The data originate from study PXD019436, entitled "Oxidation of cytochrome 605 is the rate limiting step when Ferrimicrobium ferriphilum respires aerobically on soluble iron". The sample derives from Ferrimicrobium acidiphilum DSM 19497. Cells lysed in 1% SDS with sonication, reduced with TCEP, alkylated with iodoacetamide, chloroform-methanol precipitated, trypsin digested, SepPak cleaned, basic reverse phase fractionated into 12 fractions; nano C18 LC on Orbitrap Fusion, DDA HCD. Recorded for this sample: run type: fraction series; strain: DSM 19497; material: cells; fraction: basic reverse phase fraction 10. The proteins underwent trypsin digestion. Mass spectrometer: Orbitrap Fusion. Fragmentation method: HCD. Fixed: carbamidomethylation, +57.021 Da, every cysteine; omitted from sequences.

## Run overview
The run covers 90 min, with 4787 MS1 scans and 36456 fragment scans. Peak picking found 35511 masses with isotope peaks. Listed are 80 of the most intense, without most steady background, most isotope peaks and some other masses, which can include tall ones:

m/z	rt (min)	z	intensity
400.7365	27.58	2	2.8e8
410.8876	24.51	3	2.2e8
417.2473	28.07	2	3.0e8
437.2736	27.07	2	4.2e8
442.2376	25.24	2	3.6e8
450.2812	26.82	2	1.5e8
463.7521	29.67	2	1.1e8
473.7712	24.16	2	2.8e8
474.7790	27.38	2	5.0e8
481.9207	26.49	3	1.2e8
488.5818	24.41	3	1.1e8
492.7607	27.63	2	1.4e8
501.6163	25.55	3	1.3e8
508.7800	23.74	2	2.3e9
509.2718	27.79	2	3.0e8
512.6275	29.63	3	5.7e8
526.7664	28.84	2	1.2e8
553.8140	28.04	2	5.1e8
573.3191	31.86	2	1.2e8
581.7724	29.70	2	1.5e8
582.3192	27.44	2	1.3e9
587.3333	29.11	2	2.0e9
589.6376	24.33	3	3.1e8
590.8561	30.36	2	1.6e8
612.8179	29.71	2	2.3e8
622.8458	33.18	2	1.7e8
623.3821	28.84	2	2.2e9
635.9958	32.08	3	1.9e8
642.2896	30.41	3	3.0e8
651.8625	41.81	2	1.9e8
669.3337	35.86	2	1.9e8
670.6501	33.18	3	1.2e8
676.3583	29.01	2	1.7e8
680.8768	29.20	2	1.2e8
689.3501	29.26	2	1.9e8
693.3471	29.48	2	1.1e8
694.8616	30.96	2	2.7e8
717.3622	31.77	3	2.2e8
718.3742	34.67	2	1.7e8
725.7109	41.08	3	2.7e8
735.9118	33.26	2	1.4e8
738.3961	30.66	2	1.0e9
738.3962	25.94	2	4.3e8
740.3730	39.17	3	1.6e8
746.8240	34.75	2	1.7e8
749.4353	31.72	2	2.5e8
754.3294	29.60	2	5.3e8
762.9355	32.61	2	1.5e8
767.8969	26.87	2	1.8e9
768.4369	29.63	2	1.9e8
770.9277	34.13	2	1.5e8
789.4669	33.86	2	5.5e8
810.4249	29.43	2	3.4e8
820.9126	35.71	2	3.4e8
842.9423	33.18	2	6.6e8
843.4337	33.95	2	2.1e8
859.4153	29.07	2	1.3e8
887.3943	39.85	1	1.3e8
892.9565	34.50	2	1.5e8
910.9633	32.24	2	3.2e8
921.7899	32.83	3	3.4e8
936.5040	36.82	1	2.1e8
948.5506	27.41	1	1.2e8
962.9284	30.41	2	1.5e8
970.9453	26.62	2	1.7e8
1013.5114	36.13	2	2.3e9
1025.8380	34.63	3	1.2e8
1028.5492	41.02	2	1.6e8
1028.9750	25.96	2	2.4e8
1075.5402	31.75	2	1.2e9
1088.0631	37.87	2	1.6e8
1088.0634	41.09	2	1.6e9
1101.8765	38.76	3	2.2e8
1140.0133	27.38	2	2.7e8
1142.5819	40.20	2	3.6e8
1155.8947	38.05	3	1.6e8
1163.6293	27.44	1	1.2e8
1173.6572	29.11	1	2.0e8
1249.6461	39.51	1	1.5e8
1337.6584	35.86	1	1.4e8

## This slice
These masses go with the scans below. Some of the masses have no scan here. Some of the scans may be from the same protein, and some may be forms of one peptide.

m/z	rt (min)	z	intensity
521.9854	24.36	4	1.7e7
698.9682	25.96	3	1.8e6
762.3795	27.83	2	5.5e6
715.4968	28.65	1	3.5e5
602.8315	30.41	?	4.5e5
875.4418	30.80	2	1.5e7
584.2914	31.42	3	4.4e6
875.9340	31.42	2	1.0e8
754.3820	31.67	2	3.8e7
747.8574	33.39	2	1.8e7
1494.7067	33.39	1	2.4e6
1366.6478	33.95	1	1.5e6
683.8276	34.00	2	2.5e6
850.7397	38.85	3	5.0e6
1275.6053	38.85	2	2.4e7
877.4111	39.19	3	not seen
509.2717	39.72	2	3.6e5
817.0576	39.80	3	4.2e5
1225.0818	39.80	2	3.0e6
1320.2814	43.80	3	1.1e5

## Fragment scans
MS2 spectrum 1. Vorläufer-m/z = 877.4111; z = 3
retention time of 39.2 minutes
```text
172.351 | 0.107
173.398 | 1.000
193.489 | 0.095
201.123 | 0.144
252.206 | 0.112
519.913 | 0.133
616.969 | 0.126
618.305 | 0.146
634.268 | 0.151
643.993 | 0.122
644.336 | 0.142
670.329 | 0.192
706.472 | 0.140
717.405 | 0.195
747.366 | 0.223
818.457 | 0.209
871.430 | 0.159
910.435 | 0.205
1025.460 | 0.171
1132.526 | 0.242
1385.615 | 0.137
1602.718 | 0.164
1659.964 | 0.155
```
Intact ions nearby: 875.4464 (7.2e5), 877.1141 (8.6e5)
Marked peaks:
y5 634.268
y6 +L 747.366
y7 +Y 910.435
y8 +D 1025.460
y11 +TCV 1385.615
b6 670.329
b10 1132.526
Best candidate: HQAGYIYLADITCVDYLNDQ[Deamidated]TR (confidence 50%) / HQAGYIYLADITCVDYLN[Deamidated]DQTR (confidence 35%)
Positional isomers that this scan does not fully resolve.
From: NADH-quinone oxidoreductase subunit 5 (nqo5, A0A0D8FWJ9)

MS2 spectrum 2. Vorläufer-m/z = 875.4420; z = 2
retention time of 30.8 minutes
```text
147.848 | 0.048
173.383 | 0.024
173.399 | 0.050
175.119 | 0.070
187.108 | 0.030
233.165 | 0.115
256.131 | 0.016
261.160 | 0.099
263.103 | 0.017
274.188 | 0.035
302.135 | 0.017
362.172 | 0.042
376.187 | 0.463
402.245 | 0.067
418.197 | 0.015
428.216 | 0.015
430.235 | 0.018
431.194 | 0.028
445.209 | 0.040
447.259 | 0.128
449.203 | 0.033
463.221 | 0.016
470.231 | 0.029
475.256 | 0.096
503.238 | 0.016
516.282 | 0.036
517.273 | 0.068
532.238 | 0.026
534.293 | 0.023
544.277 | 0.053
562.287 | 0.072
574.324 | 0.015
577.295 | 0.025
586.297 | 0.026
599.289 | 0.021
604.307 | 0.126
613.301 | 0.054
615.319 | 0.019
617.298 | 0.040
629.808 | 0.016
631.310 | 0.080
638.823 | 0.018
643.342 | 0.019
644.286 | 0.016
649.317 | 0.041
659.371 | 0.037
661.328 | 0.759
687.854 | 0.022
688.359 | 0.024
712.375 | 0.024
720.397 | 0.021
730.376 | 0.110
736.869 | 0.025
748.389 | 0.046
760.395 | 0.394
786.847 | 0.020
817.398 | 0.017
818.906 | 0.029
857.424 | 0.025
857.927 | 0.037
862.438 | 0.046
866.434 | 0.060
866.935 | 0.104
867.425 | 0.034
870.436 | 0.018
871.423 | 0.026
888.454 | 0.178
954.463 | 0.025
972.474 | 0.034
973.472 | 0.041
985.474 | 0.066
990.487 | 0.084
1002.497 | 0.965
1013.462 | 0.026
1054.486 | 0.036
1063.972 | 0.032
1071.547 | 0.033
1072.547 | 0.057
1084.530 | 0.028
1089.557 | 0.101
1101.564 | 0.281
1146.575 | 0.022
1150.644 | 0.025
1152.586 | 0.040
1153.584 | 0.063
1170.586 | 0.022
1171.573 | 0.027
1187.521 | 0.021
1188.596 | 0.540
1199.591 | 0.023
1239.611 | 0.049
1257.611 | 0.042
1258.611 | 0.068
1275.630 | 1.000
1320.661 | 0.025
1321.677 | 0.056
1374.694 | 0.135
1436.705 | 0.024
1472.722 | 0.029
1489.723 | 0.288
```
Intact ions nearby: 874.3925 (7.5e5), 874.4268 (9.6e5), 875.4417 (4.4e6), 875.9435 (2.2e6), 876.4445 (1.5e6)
Marked peaks:
y1 +R 175.119
y2 +V 274.188
y3 +Q 402.245
y4 +D 517.273
y5 +S 604.307
y6 +G 661.328
y7 +V 760.395
y8 +Q 888.454
y9 +N 1002.497
y10 +V 1101.564
y11 +S 1188.596
y12 +S 1275.630
y13 +V 1374.694
y13++ 687.854
y14 +D 1489.723
y15++ +F 818.906
b2 +IF 261.160
b3 +D 376.187
b4 +V 475.256
b5 +S 562.287
b6 +S 649.317
b7 +V 748.389
b8 +N 862.438
b9 +Q 990.487
b10 +V 1089.557
b11 +G 1146.575
y5-H2O 586.297
y8-H2O 870.436
y8-NH3 871.423
y9-NH3 985.474
y10-NH3 1084.530
y11-H2O 1170.586
y11-NH3 1171.573
y12-H2O 1257.611
y12-NH3 1258.611
y12-NH3++ 629.808
b5-H2O 544.277
b6-H2O 631.310
b7-H2O 730.376
b9-H2O 972.474
b9-NH3 973.472
b10-H2O 1071.547
a2 233.165
a4 447.259
a5 534.293
a7 720.397
p-H2O++ 866.434
p-NH3++ 866.935
int(VS) 187.108
int(FD) 263.103
int(DVS) 302.135
int(FDV) 362.172
int(FDVS) 449.203
y13++ 13C 688.359
Best candidate: IFDVSSVNQVGSDQVR (confidence 99%)
From: Heme-binding protein A (hbpA, A0A0D8FTQ9)

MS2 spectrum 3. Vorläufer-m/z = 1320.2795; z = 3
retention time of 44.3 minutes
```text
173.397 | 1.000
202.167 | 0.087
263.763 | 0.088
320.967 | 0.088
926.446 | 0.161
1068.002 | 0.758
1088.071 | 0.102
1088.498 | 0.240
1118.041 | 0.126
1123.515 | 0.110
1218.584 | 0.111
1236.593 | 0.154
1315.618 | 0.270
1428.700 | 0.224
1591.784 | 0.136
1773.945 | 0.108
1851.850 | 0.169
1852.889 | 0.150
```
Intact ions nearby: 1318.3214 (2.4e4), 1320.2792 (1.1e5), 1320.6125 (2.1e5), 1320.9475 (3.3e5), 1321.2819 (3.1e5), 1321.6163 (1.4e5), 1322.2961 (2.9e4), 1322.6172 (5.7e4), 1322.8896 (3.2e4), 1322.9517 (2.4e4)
Marked peaks:
y9 1088.498
y11 +NL 1315.618
y12 +L 1428.700
y15++ +PYY 926.446
y18++ +PAD 1068.002
b12 1123.515
b13 +I 1236.593
b13-H2O 1218.584
Best candidate: AIM[Oxidation]DAASGGYGLIDGTDTVPADPYYLNLAN[Deamidated]EYSYNVK (confidence 30%) / AIM[Oxidation]DAASGGYGLIDGTDTVPADPYYLNLANEYSYN[Deamidated]VK (confidence 25%)
Positional isomers that this scan does not fully resolve.
From: Heme-binding protein A (hbpA, A0A0D8FTQ9), if the peptide is right

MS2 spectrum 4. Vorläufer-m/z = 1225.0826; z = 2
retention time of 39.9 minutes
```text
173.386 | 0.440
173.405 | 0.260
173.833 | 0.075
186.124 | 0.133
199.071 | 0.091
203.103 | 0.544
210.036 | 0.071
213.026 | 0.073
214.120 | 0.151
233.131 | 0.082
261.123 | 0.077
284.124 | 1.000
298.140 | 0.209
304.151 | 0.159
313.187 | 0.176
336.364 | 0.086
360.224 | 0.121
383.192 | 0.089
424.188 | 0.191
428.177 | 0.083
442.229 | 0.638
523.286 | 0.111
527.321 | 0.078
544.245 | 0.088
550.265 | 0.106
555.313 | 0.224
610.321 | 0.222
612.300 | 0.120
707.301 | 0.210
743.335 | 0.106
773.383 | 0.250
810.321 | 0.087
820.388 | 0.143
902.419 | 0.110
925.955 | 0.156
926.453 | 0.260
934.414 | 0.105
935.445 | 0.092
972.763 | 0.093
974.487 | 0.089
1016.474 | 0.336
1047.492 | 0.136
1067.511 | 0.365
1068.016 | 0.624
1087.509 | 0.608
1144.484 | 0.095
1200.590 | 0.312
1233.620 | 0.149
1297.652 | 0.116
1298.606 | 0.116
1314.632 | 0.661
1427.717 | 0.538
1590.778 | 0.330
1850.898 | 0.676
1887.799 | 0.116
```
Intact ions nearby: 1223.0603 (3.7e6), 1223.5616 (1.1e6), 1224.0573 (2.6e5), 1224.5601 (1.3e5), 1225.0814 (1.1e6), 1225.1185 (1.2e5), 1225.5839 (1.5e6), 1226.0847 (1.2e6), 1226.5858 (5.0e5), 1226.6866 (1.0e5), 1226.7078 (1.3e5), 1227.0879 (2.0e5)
Marked peaks:
y3 +NVK 360.224
y4 +Y 523.286
y5 +S 610.321
y6 +Y 773.383
y7 +E 902.419
y8 +N 1016.474
y9 +A 1087.509
y10 +L 1200.590
y11 +N 1314.632
y12 +L 1427.717
y13 +Y 1590.778
y15 +PY 1850.898
y15++ 925.955
y18++ +PAD 1067.511
b2-H2O 199.071
b3-H2O 298.140
int(NV-CO) 186.124
int(NV) 214.120
int(PY-CO) 233.131
int(PY) 261.123
int(PAD) 284.124
int(VPAD) 383.192
int(PYY) 424.188
int(PADPYY) 707.301
y15++ 13C 926.453
y18++ 13C 1068.016
Best candidate: DTVPADPYYLNLANEYSYNVK (confidence 99%)
From: Heme-binding protein A (hbpA, A0A0D8FTQ9)

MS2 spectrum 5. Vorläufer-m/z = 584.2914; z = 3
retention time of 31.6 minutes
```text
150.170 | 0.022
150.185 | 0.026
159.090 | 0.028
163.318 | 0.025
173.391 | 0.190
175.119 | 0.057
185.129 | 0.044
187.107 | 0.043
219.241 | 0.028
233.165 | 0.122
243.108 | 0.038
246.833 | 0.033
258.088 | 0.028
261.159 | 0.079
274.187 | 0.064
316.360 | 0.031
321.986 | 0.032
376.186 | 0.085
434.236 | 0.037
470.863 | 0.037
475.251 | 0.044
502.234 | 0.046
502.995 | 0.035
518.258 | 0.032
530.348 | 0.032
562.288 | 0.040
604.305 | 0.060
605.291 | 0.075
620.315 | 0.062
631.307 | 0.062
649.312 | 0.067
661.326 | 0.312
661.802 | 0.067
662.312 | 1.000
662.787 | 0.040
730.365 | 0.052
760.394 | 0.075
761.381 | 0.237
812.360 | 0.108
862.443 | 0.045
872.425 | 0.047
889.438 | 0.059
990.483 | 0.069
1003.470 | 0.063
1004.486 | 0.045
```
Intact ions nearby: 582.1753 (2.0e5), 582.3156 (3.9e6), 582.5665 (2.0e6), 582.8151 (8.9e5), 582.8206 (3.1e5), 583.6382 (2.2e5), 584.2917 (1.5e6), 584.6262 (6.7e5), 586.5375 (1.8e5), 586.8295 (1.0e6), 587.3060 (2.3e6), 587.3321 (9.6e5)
Against scan 2, the neutral mass is about 0.98 Da heavier. The peaks in common include scan 2's b3, b4, b5, b6, b8, b9, y1 and y2. Shifted by that mass: scan 2's y4 to 518.258, y5 to 605.291, y6 to 662.312, y7 to 761.381, y8 to 889.438.
Marked peaks:
y1 +R 175.119
y2 +V 274.187
y4 +DQ[Deamidated] 518.258
y5 +S 605.291
y6 +G 662.312
y7 +V 761.381
y8 +Q 889.438
y9 +N 1003.470
y9++ 502.234
b2 +IF 261.159
b3 +D 376.186
b4 +V 475.251
b5 +S 562.288
b6 +S 649.312
b8 +VN 862.443
b9 +Q 990.483
y8-NH3 872.425
b6-H2O 631.307
b7-H2O 730.365
a2 233.165
int(VS) 187.107
int(NQ) 243.108
Best candidate: IFDVSSVNQVGSDQ[Deamidated]VR (confidence 95%)
From: Heme-binding protein A (hbpA, A0A0D8FTQ9)

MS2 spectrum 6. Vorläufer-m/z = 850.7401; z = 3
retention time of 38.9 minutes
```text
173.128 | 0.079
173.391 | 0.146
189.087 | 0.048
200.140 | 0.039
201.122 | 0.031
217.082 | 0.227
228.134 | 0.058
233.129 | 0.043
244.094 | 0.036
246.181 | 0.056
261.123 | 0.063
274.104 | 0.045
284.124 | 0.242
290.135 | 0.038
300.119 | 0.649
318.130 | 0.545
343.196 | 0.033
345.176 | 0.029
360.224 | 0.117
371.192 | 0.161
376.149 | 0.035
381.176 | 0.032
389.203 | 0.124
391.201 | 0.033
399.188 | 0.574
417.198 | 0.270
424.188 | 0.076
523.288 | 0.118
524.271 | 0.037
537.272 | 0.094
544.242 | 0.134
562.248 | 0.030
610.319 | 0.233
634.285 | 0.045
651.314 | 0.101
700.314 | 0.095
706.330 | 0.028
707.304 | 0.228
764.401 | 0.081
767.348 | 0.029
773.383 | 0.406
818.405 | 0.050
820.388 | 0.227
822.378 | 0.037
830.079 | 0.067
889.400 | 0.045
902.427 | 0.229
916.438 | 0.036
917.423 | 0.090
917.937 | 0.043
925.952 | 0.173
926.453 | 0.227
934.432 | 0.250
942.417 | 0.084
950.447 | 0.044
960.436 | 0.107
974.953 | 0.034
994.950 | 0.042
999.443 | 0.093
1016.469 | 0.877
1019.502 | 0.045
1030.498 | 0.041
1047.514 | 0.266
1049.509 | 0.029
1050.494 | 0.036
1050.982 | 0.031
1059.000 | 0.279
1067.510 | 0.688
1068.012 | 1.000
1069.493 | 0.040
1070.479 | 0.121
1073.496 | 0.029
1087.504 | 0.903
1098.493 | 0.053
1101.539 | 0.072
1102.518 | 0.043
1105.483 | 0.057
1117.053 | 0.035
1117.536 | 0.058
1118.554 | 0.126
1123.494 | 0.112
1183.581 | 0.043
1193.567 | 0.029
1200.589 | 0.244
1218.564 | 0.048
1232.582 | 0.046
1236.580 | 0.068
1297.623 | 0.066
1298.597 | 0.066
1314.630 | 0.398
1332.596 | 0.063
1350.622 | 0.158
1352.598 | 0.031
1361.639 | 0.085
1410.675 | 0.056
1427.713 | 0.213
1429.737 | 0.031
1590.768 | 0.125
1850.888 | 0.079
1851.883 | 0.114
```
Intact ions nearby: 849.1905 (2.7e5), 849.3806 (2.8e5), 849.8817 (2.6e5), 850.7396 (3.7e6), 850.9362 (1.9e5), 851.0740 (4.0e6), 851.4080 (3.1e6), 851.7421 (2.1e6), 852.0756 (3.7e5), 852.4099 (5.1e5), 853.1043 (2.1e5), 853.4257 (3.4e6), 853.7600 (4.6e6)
Against scan 4, the neutral mass is about 101.05 Da heavier. Shared peaks include that scan's y9, y10, y11, y12, y13, y15, y15++ and y18++.
Marked peaks:
y2 +VK 246.181
y3 +N 360.224
y4 +Y 523.288
y5 +S 610.319
y6 +Y 773.383
y7 +E 902.427
y8 +N 1016.469
y9 +A 1087.504
y10 +L 1200.589
y11 +N 1314.630
y12 +L 1427.713
y13 +Y 1590.768
y15 +PY 1850.888
y15++ 925.952
y18++ +PAD 1067.510
y19++ +V 1117.053
b2 +TD 217.082
b3 +T 318.130
b4 +V 417.198
b7 +PAD 700.314
b9 +PY 960.436
b10 +Y 1123.494
b11 +L 1236.580
b12 +N 1350.622
y3-NH3 343.196
y8-NH3 999.443
y9-H2O 1069.493
y9-NH3 1070.479
y16-NH3++ 974.953
y18-NH3++ 1059.000
b3-H2O 300.119
b4-H2O 399.188
b9-H2O 942.417
b10-H2O 1105.483
b11-H2O 1218.564
a2 189.087
a3 290.135
a4 389.203
int(TV-CO) 173.128
int(LN-CO) 200.140
int(TV) 201.122
int(LN) 228.134
int(PY-CO) 233.129
int(NE) 244.094
int(PY) 261.123
int(PAD) 284.124
int(DPY) 376.149
int(PADP) 381.176
int(PYY) 424.188
int(PYYL) 537.272
int(PADPY) 544.242
int(PYYLN) 651.314
int(PADPYY) 707.304
int(PYYLNL) 764.401
y15++ 13C 926.453
y18++ 13C 1068.012
y15 13C 1851.883
Best candidate: TDTVPADPYYLNLANEYSYNVK (confidence 99%)
From: Heme-binding protein A (hbpA, A0A0D8FTQ9)

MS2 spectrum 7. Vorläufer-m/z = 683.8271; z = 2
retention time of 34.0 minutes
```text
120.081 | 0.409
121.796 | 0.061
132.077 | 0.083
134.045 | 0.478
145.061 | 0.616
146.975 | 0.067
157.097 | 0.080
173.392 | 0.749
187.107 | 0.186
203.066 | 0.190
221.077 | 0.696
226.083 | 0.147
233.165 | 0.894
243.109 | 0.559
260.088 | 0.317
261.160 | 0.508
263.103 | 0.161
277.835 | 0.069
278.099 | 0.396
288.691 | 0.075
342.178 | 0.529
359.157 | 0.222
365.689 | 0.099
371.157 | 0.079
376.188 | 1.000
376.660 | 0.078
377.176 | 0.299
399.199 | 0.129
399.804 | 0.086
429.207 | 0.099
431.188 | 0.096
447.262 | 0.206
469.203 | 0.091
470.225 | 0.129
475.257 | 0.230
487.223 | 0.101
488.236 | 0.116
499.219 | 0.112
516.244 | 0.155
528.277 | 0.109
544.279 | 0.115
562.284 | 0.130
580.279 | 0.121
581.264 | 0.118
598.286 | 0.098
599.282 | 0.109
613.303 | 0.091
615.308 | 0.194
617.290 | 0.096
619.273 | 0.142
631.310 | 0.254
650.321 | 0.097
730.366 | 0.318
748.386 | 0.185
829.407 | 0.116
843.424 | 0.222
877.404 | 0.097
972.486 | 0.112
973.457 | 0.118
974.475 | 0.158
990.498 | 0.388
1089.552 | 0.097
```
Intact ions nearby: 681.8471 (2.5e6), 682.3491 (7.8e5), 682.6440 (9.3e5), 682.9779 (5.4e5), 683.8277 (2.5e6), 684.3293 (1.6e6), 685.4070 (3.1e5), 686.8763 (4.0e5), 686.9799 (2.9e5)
Against scan 2, this peptide measures about 383.23 Da lighter. The peaks in common include scan 2's b2, b3, b4, b5, b7, b9 and b10. Moved by the same mass: that scan's y4 to 134.045 (y1 here), y5 to 221.077 (y2 here), y6 to 278.099 (y3 here), y9 to 619.273 (y6 here).
Marked peaks:
y1 +D 134.045
y2 +S 221.077
y3 +G 278.099
y6 +NQV 619.273
b2 +IF 261.160
b3 +D 376.188
b4 +V 475.257
b5 +S 562.284
b7 +SV 748.386
b9 +NQ 990.498
b10 +V 1089.552
y2-H2O 203.066
y3-H2O 260.088
y4-H2O 359.157
y5-H2O 487.223
b5-H2O 544.279
b6-H2O 631.310
b7-H2O 730.366
b9-H2O 972.486
b9-NH3 973.457
a2 233.165
a4 447.262
int(GS) 145.061
int(VG) 157.097
int(VS) 187.107
int(NQ) 243.109
int(FD) 263.103
int(VNQ) 342.178
int(NQVG) 399.199
int(SVNQ) 429.207
immonium F 120.081
Best candidate: IFDVSSVNQVGSD (confidence 99%)
From: Heme-binding protein A (hbpA, A0A0D8FTQ9)

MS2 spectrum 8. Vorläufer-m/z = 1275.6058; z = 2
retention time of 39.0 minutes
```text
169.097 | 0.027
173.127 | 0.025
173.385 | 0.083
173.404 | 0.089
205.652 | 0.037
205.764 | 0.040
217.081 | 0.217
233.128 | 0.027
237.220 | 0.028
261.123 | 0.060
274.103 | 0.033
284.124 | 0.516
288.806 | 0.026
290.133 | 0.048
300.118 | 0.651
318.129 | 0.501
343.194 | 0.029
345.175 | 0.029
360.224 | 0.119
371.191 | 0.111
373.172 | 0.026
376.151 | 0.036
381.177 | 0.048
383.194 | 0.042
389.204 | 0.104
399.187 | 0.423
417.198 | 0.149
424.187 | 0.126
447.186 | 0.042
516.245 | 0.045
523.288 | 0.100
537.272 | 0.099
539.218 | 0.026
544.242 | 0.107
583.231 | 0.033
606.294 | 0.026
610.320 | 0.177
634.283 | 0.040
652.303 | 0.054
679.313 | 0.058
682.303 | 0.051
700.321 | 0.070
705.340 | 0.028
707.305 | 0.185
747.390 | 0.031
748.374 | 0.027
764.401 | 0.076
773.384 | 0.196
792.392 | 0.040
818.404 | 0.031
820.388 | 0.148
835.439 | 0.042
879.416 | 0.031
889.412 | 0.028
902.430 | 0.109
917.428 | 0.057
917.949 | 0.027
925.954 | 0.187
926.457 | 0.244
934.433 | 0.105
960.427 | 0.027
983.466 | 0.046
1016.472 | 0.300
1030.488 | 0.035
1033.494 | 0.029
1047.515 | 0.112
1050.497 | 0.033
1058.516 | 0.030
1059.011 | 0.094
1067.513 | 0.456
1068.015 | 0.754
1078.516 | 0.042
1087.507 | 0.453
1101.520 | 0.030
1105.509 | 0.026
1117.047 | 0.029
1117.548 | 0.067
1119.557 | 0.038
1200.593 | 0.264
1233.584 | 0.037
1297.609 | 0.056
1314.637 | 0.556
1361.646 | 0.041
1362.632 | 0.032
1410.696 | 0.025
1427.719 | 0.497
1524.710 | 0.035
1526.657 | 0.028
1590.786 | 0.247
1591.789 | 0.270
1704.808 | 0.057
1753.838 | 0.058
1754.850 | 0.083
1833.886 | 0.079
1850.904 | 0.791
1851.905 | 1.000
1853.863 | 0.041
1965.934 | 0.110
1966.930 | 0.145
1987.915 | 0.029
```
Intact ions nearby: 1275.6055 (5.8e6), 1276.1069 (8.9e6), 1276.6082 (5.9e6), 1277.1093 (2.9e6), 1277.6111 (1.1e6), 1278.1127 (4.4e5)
Same neutral mass as scan 6, at another charge and at about the same time. Shared peaks include scan 6's y10, y11, y12, y13, y15, y15++, y18++ and y19++.
Marked peaks:
y3 +NVK 360.224
y4 +Y 523.288
y5 +S 610.320
y6 +Y 773.384
y7 +E 902.430
y8 +N 1016.472
y9 +A 1087.507
y10 +L 1200.593
y11 +N 1314.637
y12 +L 1427.719
y13 +Y 1590.786
y14 +Y 1753.838
y15 +P 1850.904
y15++ 925.954
y16 +D 1965.934
y16++ 983.466
y18++ +PA 1067.513
y19++ +V 1117.047
b2 +TD 217.081
b3 +T 318.129
b4 +V 417.198
b7 +PAD 700.321
b9 +PY 960.427
y3-NH3 343.194
y11-NH3 1297.609
y12-NH3 1410.696
y15-NH3 1833.886
y18-H2O++ 1058.516
y18-NH3++ 1059.011
b3-H2O 300.118
b4-H2O 399.187
b7-H2O 682.303
a3 290.133
a4 389.204
int(PA) 169.097
int(PY-CO) 233.128
int(PY) 261.123
int(PAD) 284.124
int(DPY) 376.151
int(PADP) 381.177
int(VPAD) 383.194
int(PYY) 424.187
int(ADPY) 447.186
int(PYYL) 537.272
int(DPYY) 539.218
int(PADPY) 544.242
int(PADPYY) 707.305
int(PYYLNL) 764.401
y15++ 13C 926.457
y18++ 13C 1068.015
y19++ 13C 1117.548
y13 13C 1591.789
y14 13C 1754.850
y15 13C 1851.905
y16 13C 1966.930
Best candidate: TDTVPADPYYLNLANEYSYNVK (confidence 99%)
From: Heme-binding protein A (hbpA, A0A0D8FTQ9)

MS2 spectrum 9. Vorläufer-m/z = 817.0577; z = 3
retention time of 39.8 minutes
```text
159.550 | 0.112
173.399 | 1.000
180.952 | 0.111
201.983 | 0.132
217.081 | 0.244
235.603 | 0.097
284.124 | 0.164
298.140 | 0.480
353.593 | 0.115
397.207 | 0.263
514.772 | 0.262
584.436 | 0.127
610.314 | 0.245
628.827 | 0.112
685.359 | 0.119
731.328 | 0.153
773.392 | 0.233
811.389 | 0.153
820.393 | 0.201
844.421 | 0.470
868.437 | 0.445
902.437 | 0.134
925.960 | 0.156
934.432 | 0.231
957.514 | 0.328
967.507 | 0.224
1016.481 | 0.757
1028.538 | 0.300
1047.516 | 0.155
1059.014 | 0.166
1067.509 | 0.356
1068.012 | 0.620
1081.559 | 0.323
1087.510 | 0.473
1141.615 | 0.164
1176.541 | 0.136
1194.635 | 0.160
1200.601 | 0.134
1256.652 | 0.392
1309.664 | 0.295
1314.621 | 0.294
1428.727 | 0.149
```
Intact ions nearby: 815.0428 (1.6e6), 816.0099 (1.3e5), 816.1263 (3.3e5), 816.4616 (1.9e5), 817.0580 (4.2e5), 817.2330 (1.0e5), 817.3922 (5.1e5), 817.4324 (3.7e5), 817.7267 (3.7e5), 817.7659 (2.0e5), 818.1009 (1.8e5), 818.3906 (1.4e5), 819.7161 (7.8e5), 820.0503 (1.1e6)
Same neutral mass as scan 4, in a different charge state and at about the same time. Shared peaks include scan 4's y6, y7, y8, y9, y10, y11, y15++ and y18++.
Marked peaks:
y5 610.314
y6 +Y 773.392
y7 +E 902.437
y8 +N 1016.481
y9 +A 1087.510
y10 +L 1200.601
y11 +N 1314.621
y15++ 925.960
y18++ +PAD 1067.509
b2 +DT 217.081
y14-H2O++ 868.437
y18-NH3++ 1059.014
b3-H2O 298.140
p-NH3+++ 811.389
int(PAD) 284.124
y18++ 13C 1068.012
Best candidate: DTVPADPYYLNLANEYSYNVK (confidence 99%)
From: Heme-binding protein A (hbpA, A0A0D8FTQ9)

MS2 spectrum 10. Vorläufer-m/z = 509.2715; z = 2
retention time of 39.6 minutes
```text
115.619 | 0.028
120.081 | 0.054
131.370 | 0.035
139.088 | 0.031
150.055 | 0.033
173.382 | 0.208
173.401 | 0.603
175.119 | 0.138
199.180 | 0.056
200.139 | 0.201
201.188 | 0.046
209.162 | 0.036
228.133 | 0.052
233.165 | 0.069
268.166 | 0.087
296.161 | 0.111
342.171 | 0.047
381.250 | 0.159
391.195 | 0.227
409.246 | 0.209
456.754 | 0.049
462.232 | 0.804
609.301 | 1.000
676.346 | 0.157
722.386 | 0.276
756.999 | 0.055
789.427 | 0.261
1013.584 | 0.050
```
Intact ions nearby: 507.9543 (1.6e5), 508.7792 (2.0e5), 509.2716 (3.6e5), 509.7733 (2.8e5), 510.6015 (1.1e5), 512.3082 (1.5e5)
Marked peaks:
y1 +R 175.119
y3 +TD 391.195
y4 +A 462.232
y5 +F 609.301
y6 +L 722.386
b3 +[Gln->pyro-Glu]-QAI 296.161
b4 +L 409.246
a3 268.166
a4 381.250
immonium F 120.081
Best candidate: [Gln->pyro-Glu]-QAILFATDR (confidence 99%)
From: Heme-binding protein A (hbpA, A0A0D8FTQ9)

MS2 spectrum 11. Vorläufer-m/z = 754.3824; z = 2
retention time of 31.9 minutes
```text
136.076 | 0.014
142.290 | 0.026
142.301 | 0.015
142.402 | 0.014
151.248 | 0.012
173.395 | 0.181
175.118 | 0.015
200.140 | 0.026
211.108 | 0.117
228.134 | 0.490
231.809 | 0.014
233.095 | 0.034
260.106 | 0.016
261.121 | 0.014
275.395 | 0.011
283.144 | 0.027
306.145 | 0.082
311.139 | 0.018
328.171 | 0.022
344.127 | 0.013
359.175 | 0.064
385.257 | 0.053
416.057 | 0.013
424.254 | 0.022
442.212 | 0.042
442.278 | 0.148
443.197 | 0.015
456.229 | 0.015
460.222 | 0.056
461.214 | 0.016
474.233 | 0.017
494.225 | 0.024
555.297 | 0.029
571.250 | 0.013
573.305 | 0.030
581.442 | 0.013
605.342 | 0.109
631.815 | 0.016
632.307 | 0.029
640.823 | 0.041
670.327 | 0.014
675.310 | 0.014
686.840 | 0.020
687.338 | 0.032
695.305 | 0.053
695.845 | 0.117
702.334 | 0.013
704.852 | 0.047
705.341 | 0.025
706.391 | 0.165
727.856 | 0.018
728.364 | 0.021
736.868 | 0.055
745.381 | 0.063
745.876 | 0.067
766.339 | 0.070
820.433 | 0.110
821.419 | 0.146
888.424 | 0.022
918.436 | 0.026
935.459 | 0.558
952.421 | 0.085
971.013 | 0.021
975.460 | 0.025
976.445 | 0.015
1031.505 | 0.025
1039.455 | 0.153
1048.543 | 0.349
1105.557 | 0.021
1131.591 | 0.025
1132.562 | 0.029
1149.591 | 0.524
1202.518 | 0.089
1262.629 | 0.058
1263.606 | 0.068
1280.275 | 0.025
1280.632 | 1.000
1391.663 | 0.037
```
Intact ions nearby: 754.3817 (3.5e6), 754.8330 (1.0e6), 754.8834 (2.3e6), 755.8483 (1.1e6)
Marked peaks:
y1 +R 175.118
y3 +PL 385.257
y4 +G 442.278
y5 +Y 605.342
y6 +T 706.391
y7 +N[Deamidated] 821.419
y8 +N 935.459
y9 +L 1048.543
y10 +T 1149.591
y11 +M 1280.632
y11++ 640.823
y12++ +Q 704.852
b2 +VQ 228.134
b3 +M 359.175
b4 +T 460.222
b5 +L 573.305
y8-NH3 918.436
y10-H2O 1131.591
y10-NH3 1132.562
y11-H2O 1262.629
y11-NH3 1263.606
y11-H2O++ 631.815
y11-NH3++ 632.307
y12-NH3 1391.663
y12-H2O++ 695.845
b2-NH3 211.108
b4-H2O 442.212
b4-NH3 443.197
b5-H2O 555.297
b6-NH3 670.327
a2 200.140
p-H2O++ 745.381
p-NH3++ 745.876
int(MT) 233.095
int(QM) 260.106
immonium Y 136.076
Best candidate: VQMTLNN[Deamidated]TYGPLR (confidence 95%) / VQMTLN[Deamidated]NTYGPLR (confidence 5%)
Positional isomers that this scan does not fully resolve.
From: Heme-binding protein A (hbpA, A0A0D8FTQ9)

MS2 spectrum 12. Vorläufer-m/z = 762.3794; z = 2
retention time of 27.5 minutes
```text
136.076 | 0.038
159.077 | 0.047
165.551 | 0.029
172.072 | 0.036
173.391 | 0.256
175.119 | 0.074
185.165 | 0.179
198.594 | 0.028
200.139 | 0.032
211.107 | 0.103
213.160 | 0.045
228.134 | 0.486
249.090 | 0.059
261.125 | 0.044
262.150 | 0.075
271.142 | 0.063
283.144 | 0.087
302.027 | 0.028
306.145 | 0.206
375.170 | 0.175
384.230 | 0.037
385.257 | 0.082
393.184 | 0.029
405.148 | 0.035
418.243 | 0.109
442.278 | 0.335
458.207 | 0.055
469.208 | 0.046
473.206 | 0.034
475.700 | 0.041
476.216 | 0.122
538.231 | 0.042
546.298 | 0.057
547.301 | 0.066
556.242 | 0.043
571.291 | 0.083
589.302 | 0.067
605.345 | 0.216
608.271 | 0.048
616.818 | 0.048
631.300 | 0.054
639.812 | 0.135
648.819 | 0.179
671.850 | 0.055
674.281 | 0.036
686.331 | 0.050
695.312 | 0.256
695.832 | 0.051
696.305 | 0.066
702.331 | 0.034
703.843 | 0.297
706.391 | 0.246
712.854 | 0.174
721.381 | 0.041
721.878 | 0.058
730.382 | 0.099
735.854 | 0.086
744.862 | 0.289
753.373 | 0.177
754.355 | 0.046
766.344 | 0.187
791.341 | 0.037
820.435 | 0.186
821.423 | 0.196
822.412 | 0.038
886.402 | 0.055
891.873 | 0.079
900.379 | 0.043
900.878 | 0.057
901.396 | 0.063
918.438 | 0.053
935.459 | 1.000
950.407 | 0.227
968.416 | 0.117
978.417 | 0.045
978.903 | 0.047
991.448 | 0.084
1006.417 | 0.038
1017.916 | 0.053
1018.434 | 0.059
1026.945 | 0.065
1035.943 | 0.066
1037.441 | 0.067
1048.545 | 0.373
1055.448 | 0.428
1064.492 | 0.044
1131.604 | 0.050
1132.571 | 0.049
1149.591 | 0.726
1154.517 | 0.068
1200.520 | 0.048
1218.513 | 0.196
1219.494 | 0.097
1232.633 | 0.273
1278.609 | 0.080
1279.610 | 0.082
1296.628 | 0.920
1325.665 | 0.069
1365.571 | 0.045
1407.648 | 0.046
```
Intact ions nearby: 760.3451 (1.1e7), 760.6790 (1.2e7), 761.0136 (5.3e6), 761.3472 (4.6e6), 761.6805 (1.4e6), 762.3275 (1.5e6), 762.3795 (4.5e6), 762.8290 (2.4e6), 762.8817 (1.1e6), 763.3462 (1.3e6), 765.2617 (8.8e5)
Relative to scan 11, the neutral mass is about 15.99 Da heavier. Shared peaks include that scan's y3, y4, y5, y6, y7, y8, y9 and y10. Moved by the same mass, divided by the ion's charge: scan 11's b3 to 375.170, b4 to 476.216, b5 to 589.302, y11 to 1296.628, y11++ to 648.819.
Marked peaks:
y1 +R 175.119
y3 +PL 385.257
y4 +G 442.278
y5 +Y 605.345
y6 +T 706.391
y7 +N[Deamidated] 821.423
y8 +N 935.459
y9 +L 1048.545
y10 +T 1149.591
y11 +M[Oxidation] 1296.628
y11++ 648.819
y12++ +Q 712.854
b2 +VQ 228.134
b3 +M[Oxidation] 375.170
b4 +T 476.216
b5 +L 589.302
y8-NH3 918.438
y10-NH3 1132.571
y11-CH4SO 1232.633
y11-H2O 1278.609
y11-NH3 1279.610
y11-CH4SO++ 616.818
y11-H2O++ 639.812
y12-NH3 1407.648
y12-H2O++ 703.843
b2-NH3 211.107
b4-H2O 458.207
b5-H2O 571.291
a2 200.139
p-CH4SO++ 730.382
p-H2O++ 753.373
int(M[Oxidation]T) 249.090
immonium Y 136.076
Best candidate: VQM[Oxidation]TLNN[Deamidated]TYGPLR (confidence 50%) / VQM[Oxidation]TLN[Deamidated]NTYGPLR (confidence 45%)
Positional isomers that this scan does not fully resolve.
From: Heme-binding protein A (hbpA, A0A0D8FTQ9)

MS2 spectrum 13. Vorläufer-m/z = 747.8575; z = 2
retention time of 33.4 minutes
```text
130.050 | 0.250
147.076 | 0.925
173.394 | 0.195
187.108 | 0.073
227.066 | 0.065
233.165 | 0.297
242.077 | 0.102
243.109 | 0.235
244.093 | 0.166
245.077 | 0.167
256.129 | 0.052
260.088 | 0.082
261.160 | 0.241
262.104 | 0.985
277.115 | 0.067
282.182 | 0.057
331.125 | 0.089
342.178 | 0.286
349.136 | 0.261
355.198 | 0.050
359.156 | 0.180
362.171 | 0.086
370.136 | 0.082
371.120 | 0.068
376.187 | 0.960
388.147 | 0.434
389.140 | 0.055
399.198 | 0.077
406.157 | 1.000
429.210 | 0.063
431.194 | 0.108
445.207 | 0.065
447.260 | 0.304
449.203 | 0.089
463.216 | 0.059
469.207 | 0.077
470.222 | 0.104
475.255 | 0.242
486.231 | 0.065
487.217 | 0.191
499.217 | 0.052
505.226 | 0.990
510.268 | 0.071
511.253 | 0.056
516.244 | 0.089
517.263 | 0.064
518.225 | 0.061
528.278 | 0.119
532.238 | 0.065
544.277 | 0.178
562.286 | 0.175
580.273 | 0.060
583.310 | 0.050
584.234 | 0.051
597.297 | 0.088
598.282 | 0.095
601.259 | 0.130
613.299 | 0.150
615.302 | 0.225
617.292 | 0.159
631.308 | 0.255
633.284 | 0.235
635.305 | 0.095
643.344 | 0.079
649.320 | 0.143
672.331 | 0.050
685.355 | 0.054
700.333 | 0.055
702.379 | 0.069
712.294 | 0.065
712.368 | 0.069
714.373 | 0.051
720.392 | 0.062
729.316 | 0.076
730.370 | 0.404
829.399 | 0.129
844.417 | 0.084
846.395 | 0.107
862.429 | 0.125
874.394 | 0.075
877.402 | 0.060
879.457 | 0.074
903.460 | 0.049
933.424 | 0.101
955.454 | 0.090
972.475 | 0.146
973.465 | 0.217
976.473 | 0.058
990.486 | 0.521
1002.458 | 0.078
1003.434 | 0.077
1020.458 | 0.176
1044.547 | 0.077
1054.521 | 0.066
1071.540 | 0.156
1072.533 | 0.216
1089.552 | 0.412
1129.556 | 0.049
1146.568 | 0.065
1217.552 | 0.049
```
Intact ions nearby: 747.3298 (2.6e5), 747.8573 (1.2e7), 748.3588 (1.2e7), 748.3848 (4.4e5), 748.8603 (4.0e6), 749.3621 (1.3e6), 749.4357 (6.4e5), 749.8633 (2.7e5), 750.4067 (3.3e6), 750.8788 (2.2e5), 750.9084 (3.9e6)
Relative to scan 7, the neutral mass is about 128.06 Da heavier. Shared peaks include scan 7's b2, b3, b4, b5, b9 and b10. Shifted by that mass: that scan's y1 to 262.104 (y2 here), y2 to 349.136 (y3 here), y3 to 406.157 (y4 here).
Marked peaks:
y1 +Q 147.076
y2 +D 262.104
y3 +S 349.136
y4 +G 406.157
y5 +V 505.226
y6 +Q 633.284
y8 +VN 846.395
y9 +S 933.424
y10 +S 1020.458
b2 +IF 261.160
b3 +D 376.187
b4 +V 475.255
b5 +S 562.286
b6 +S 649.320
b8 +VN 862.429
b9 +Q 990.486
b10 +V 1089.552
b11 +G 1146.568
y1-NH3 130.050
y2-H2O 244.093
y2-NH3 245.077
y3-H2O 331.125
y4-H2O 388.147
y5-H2O 487.217
y7-H2O 729.316
y10-H2O 1002.458
y10-NH3 1003.434
b5-H2O 544.277
b6-H2O 631.308
b7-H2O 730.370
b8-H2O 844.417
b9-H2O 972.475
b9-NH3 973.465
b10-H2O 1071.540
b10-NH3 1072.533
b11-NH3 1129.556
a2 233.165
a4 447.260
int(VS) 187.108
int(GSD-H2O) 242.077
int(NQ) 243.109
int(GSD) 260.088
int(VNQ) 342.178
int(VGSD) 359.156
int(FDV) 362.171
int(NQVG) 399.198
int(SVNQ) 429.210
int(FDVS) 449.203
Best candidate: IFDVSSVNQVGSDQ (confidence 99%)
From: Heme-binding protein A (hbpA, A0A0D8FTQ9)

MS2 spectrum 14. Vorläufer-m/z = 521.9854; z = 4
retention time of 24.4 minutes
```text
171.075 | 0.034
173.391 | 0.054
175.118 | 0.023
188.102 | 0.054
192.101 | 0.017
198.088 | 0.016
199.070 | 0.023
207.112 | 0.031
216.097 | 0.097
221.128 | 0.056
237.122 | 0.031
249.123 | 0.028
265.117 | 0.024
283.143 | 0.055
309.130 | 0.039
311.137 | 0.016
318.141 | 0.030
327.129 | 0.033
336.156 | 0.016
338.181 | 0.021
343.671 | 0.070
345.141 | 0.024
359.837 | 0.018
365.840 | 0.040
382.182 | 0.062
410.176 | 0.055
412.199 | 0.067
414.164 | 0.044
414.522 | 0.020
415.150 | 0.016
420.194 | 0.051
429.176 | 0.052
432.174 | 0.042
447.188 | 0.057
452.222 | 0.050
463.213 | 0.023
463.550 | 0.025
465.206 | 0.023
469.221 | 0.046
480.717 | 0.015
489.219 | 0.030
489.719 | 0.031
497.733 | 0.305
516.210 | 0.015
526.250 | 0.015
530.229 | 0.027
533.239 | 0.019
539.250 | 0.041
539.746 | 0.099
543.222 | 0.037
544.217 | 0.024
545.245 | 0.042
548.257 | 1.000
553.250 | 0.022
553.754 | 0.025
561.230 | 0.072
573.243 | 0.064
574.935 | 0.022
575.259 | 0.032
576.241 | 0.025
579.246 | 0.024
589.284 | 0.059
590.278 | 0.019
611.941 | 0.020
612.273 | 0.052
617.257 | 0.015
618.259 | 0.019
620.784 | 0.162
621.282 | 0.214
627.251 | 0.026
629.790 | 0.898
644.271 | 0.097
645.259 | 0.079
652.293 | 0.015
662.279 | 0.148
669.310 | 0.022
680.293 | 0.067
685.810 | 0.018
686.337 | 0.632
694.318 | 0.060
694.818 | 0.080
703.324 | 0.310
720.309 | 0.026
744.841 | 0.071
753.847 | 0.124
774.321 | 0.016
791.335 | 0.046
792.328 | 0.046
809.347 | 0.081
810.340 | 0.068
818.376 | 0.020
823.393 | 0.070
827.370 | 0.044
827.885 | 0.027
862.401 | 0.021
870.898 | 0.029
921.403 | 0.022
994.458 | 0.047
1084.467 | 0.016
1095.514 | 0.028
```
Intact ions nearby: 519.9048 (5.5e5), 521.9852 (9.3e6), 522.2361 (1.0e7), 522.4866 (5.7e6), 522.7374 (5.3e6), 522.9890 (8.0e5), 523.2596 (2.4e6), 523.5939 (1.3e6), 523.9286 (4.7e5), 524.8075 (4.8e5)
Marked peaks: no ion series assigned
Best candidate: no reliable match

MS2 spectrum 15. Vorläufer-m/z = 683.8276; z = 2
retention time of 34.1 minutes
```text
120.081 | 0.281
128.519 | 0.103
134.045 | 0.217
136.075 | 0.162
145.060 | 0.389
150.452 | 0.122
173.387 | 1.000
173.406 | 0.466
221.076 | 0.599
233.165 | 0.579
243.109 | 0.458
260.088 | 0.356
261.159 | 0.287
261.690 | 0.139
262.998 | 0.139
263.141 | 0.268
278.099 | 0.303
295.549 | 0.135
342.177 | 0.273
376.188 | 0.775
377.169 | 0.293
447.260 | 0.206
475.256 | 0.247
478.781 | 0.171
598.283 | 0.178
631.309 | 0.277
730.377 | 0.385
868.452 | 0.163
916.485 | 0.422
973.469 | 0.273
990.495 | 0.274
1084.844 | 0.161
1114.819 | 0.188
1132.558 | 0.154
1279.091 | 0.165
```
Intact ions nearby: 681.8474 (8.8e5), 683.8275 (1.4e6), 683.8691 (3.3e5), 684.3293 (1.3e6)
The same precursor as scan 7 and at about the same time. Recurring here: that scan's b2, b3, b4, b9, y1, y2 and y3.
Marked peaks:
y1 +D 134.045
y2 +S 221.076
y3 +G 278.099
y4 +V 377.169
b2 +IF 261.159
b3 +D 376.188
b4 +V 475.256
b9 990.495
y3-H2O 260.088
b6-H2O 631.309
b7-H2O 730.377
b9-NH3 973.469
a2 233.165
a4 447.260
int(GS) 145.060
int(NQ) 243.109
int(VNQ) 342.177
immonium F 120.081
Best candidate: IFDVSSVNQVGSD (confidence 99%)
From: Heme-binding protein A (hbpA, A0A0D8FTQ9)

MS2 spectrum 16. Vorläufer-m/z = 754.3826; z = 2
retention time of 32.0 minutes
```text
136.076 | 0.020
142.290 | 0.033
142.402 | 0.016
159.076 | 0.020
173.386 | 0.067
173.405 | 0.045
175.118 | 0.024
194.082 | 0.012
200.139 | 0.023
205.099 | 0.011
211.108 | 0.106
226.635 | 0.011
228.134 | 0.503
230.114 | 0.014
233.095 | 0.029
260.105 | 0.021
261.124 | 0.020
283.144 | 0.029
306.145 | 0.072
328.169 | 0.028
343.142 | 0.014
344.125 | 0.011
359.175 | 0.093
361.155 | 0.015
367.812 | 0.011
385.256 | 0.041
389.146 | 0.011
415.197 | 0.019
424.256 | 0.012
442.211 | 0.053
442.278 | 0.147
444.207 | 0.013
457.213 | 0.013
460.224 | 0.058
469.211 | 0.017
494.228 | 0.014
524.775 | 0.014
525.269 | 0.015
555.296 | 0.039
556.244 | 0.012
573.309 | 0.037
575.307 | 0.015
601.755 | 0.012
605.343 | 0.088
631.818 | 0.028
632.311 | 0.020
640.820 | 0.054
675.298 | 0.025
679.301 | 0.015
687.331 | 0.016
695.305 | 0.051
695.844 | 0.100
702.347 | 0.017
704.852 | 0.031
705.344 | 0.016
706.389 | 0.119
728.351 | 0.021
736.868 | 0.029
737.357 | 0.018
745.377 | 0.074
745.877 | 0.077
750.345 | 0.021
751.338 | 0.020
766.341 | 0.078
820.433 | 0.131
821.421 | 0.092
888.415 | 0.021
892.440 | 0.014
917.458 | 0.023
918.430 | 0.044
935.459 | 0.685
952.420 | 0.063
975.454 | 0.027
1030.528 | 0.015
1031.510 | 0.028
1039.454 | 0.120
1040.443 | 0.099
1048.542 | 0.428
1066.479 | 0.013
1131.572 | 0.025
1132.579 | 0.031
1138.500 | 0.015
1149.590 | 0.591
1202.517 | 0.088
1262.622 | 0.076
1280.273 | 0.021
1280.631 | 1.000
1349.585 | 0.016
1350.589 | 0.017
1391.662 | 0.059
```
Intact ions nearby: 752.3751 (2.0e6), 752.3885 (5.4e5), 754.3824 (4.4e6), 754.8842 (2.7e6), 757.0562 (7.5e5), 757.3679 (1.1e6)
Same precursor as scan 11 and at about the same time. A modification may sit on another residue here, which would move the fragments between the two sites. Shared peaks include scan 11's y5, y6, y8, y9, y10, y11, y11++ and y12++.
Marked peaks:
y1 +R 175.118
y3 +PL 385.256
y4 +G 442.278
y5 +Y 605.343
y6 +T 706.389
y7 +N 820.433
y8 +N[Deamidated] 935.459
y9 +L 1048.542
y9++ 524.775
y10 +T 1149.590
y11 +M 1280.631
y11++ 640.820
y12++ +Q 704.852
b2 +VQ 228.134
b3 +M 359.175
b4 +T 460.224
b5 +L 573.309
b9 1066.479
y8-NH3 918.430
y9-H2O 1030.528
y9-NH3 1031.510
y10-H2O 1131.572
y11-H2O 1262.622
y11-H2O++ 631.818
y11-NH3++ 632.311
y12-NH3 1391.662
y12-H2O++ 695.844
b2-NH3 211.108
b4-H2O 442.211
b5-H2O 555.296
a2 200.139
p-H2O++ 745.377
p-NH3++ 745.877
int(MT-CO) 205.099
int(MT) 233.095
int(QM) 260.105
int(QMT-H2O) 343.142
int(QMT) 361.155
int(TLN[Deamidated]N) 444.207
immonium Y 136.076
y10-H2O 13C 1132.579
Best candidate: VQMTLN[Deamidated]NTYGPLR (confidence 85%) / VQMTLNN[Deamidated]TYGPLR (confidence 10%)
Positional isomers that this scan does not fully resolve.
From: Heme-binding protein A (hbpA, A0A0D8FTQ9)

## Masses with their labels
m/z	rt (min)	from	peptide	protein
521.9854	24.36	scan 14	no label	-
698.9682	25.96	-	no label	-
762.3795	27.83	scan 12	VQM[Oxidation]TLNN[Deamidated]TYGPLR (site uncertain)	hbpA
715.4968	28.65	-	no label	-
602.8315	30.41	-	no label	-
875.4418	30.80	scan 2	IFDVSSVNQVGSDQVR	hbpA
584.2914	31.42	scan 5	IFDVSSVNQVGSDQ[Deamidated]VR	hbpA
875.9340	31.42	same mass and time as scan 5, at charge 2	IFDVSSVNQVGSDQ[Deamidated]VR	hbpA
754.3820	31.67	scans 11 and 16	VQMTLNN[Deamidated]TYGPLR (site uncertain)	hbpA
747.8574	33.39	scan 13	IFDVSSVNQVGSDQ	hbpA
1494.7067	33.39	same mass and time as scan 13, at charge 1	IFDVSSVNQVGSDQ	hbpA
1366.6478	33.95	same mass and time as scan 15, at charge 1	IFDVSSVNQVGSD	hbpA
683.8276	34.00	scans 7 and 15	IFDVSSVNQVGSD	hbpA
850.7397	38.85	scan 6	TDTVPADPYYLNLANEYSYNVK	hbpA
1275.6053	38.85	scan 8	TDTVPADPYYLNLANEYSYNVK	hbpA
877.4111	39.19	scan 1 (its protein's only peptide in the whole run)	HQAGYIYLADITCVDYLNDQ[Deamidated]TR (site uncertain)	nqo5 (rests on one peptide)
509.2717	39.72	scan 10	[Gln->pyro-Glu]-QAILFATDR	hbpA
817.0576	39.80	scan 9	DTVPADPYYLNLANEYSYNVK	hbpA
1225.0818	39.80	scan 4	DTVPADPYYLNLANEYSYNVK	hbpA
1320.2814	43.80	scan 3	AIM[Oxidation]DAASGGYGLIDGTDTVPADPYYLNLAN[Deamidated]EYSYNVK (only a guess)	hbpA, if the peptide is right

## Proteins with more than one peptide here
- Scans 2, 4, 5, 6, 7, 8, 9, 10, 11, 12, 13, 15 and 16: 7 peptides of Heme-binding protein A (hbpA, A0A0D8FTQ9). These scans cover residues 145-160, 282-294, 300-308 and 325-346 of its 525 residues. Scan 3 may belong here too.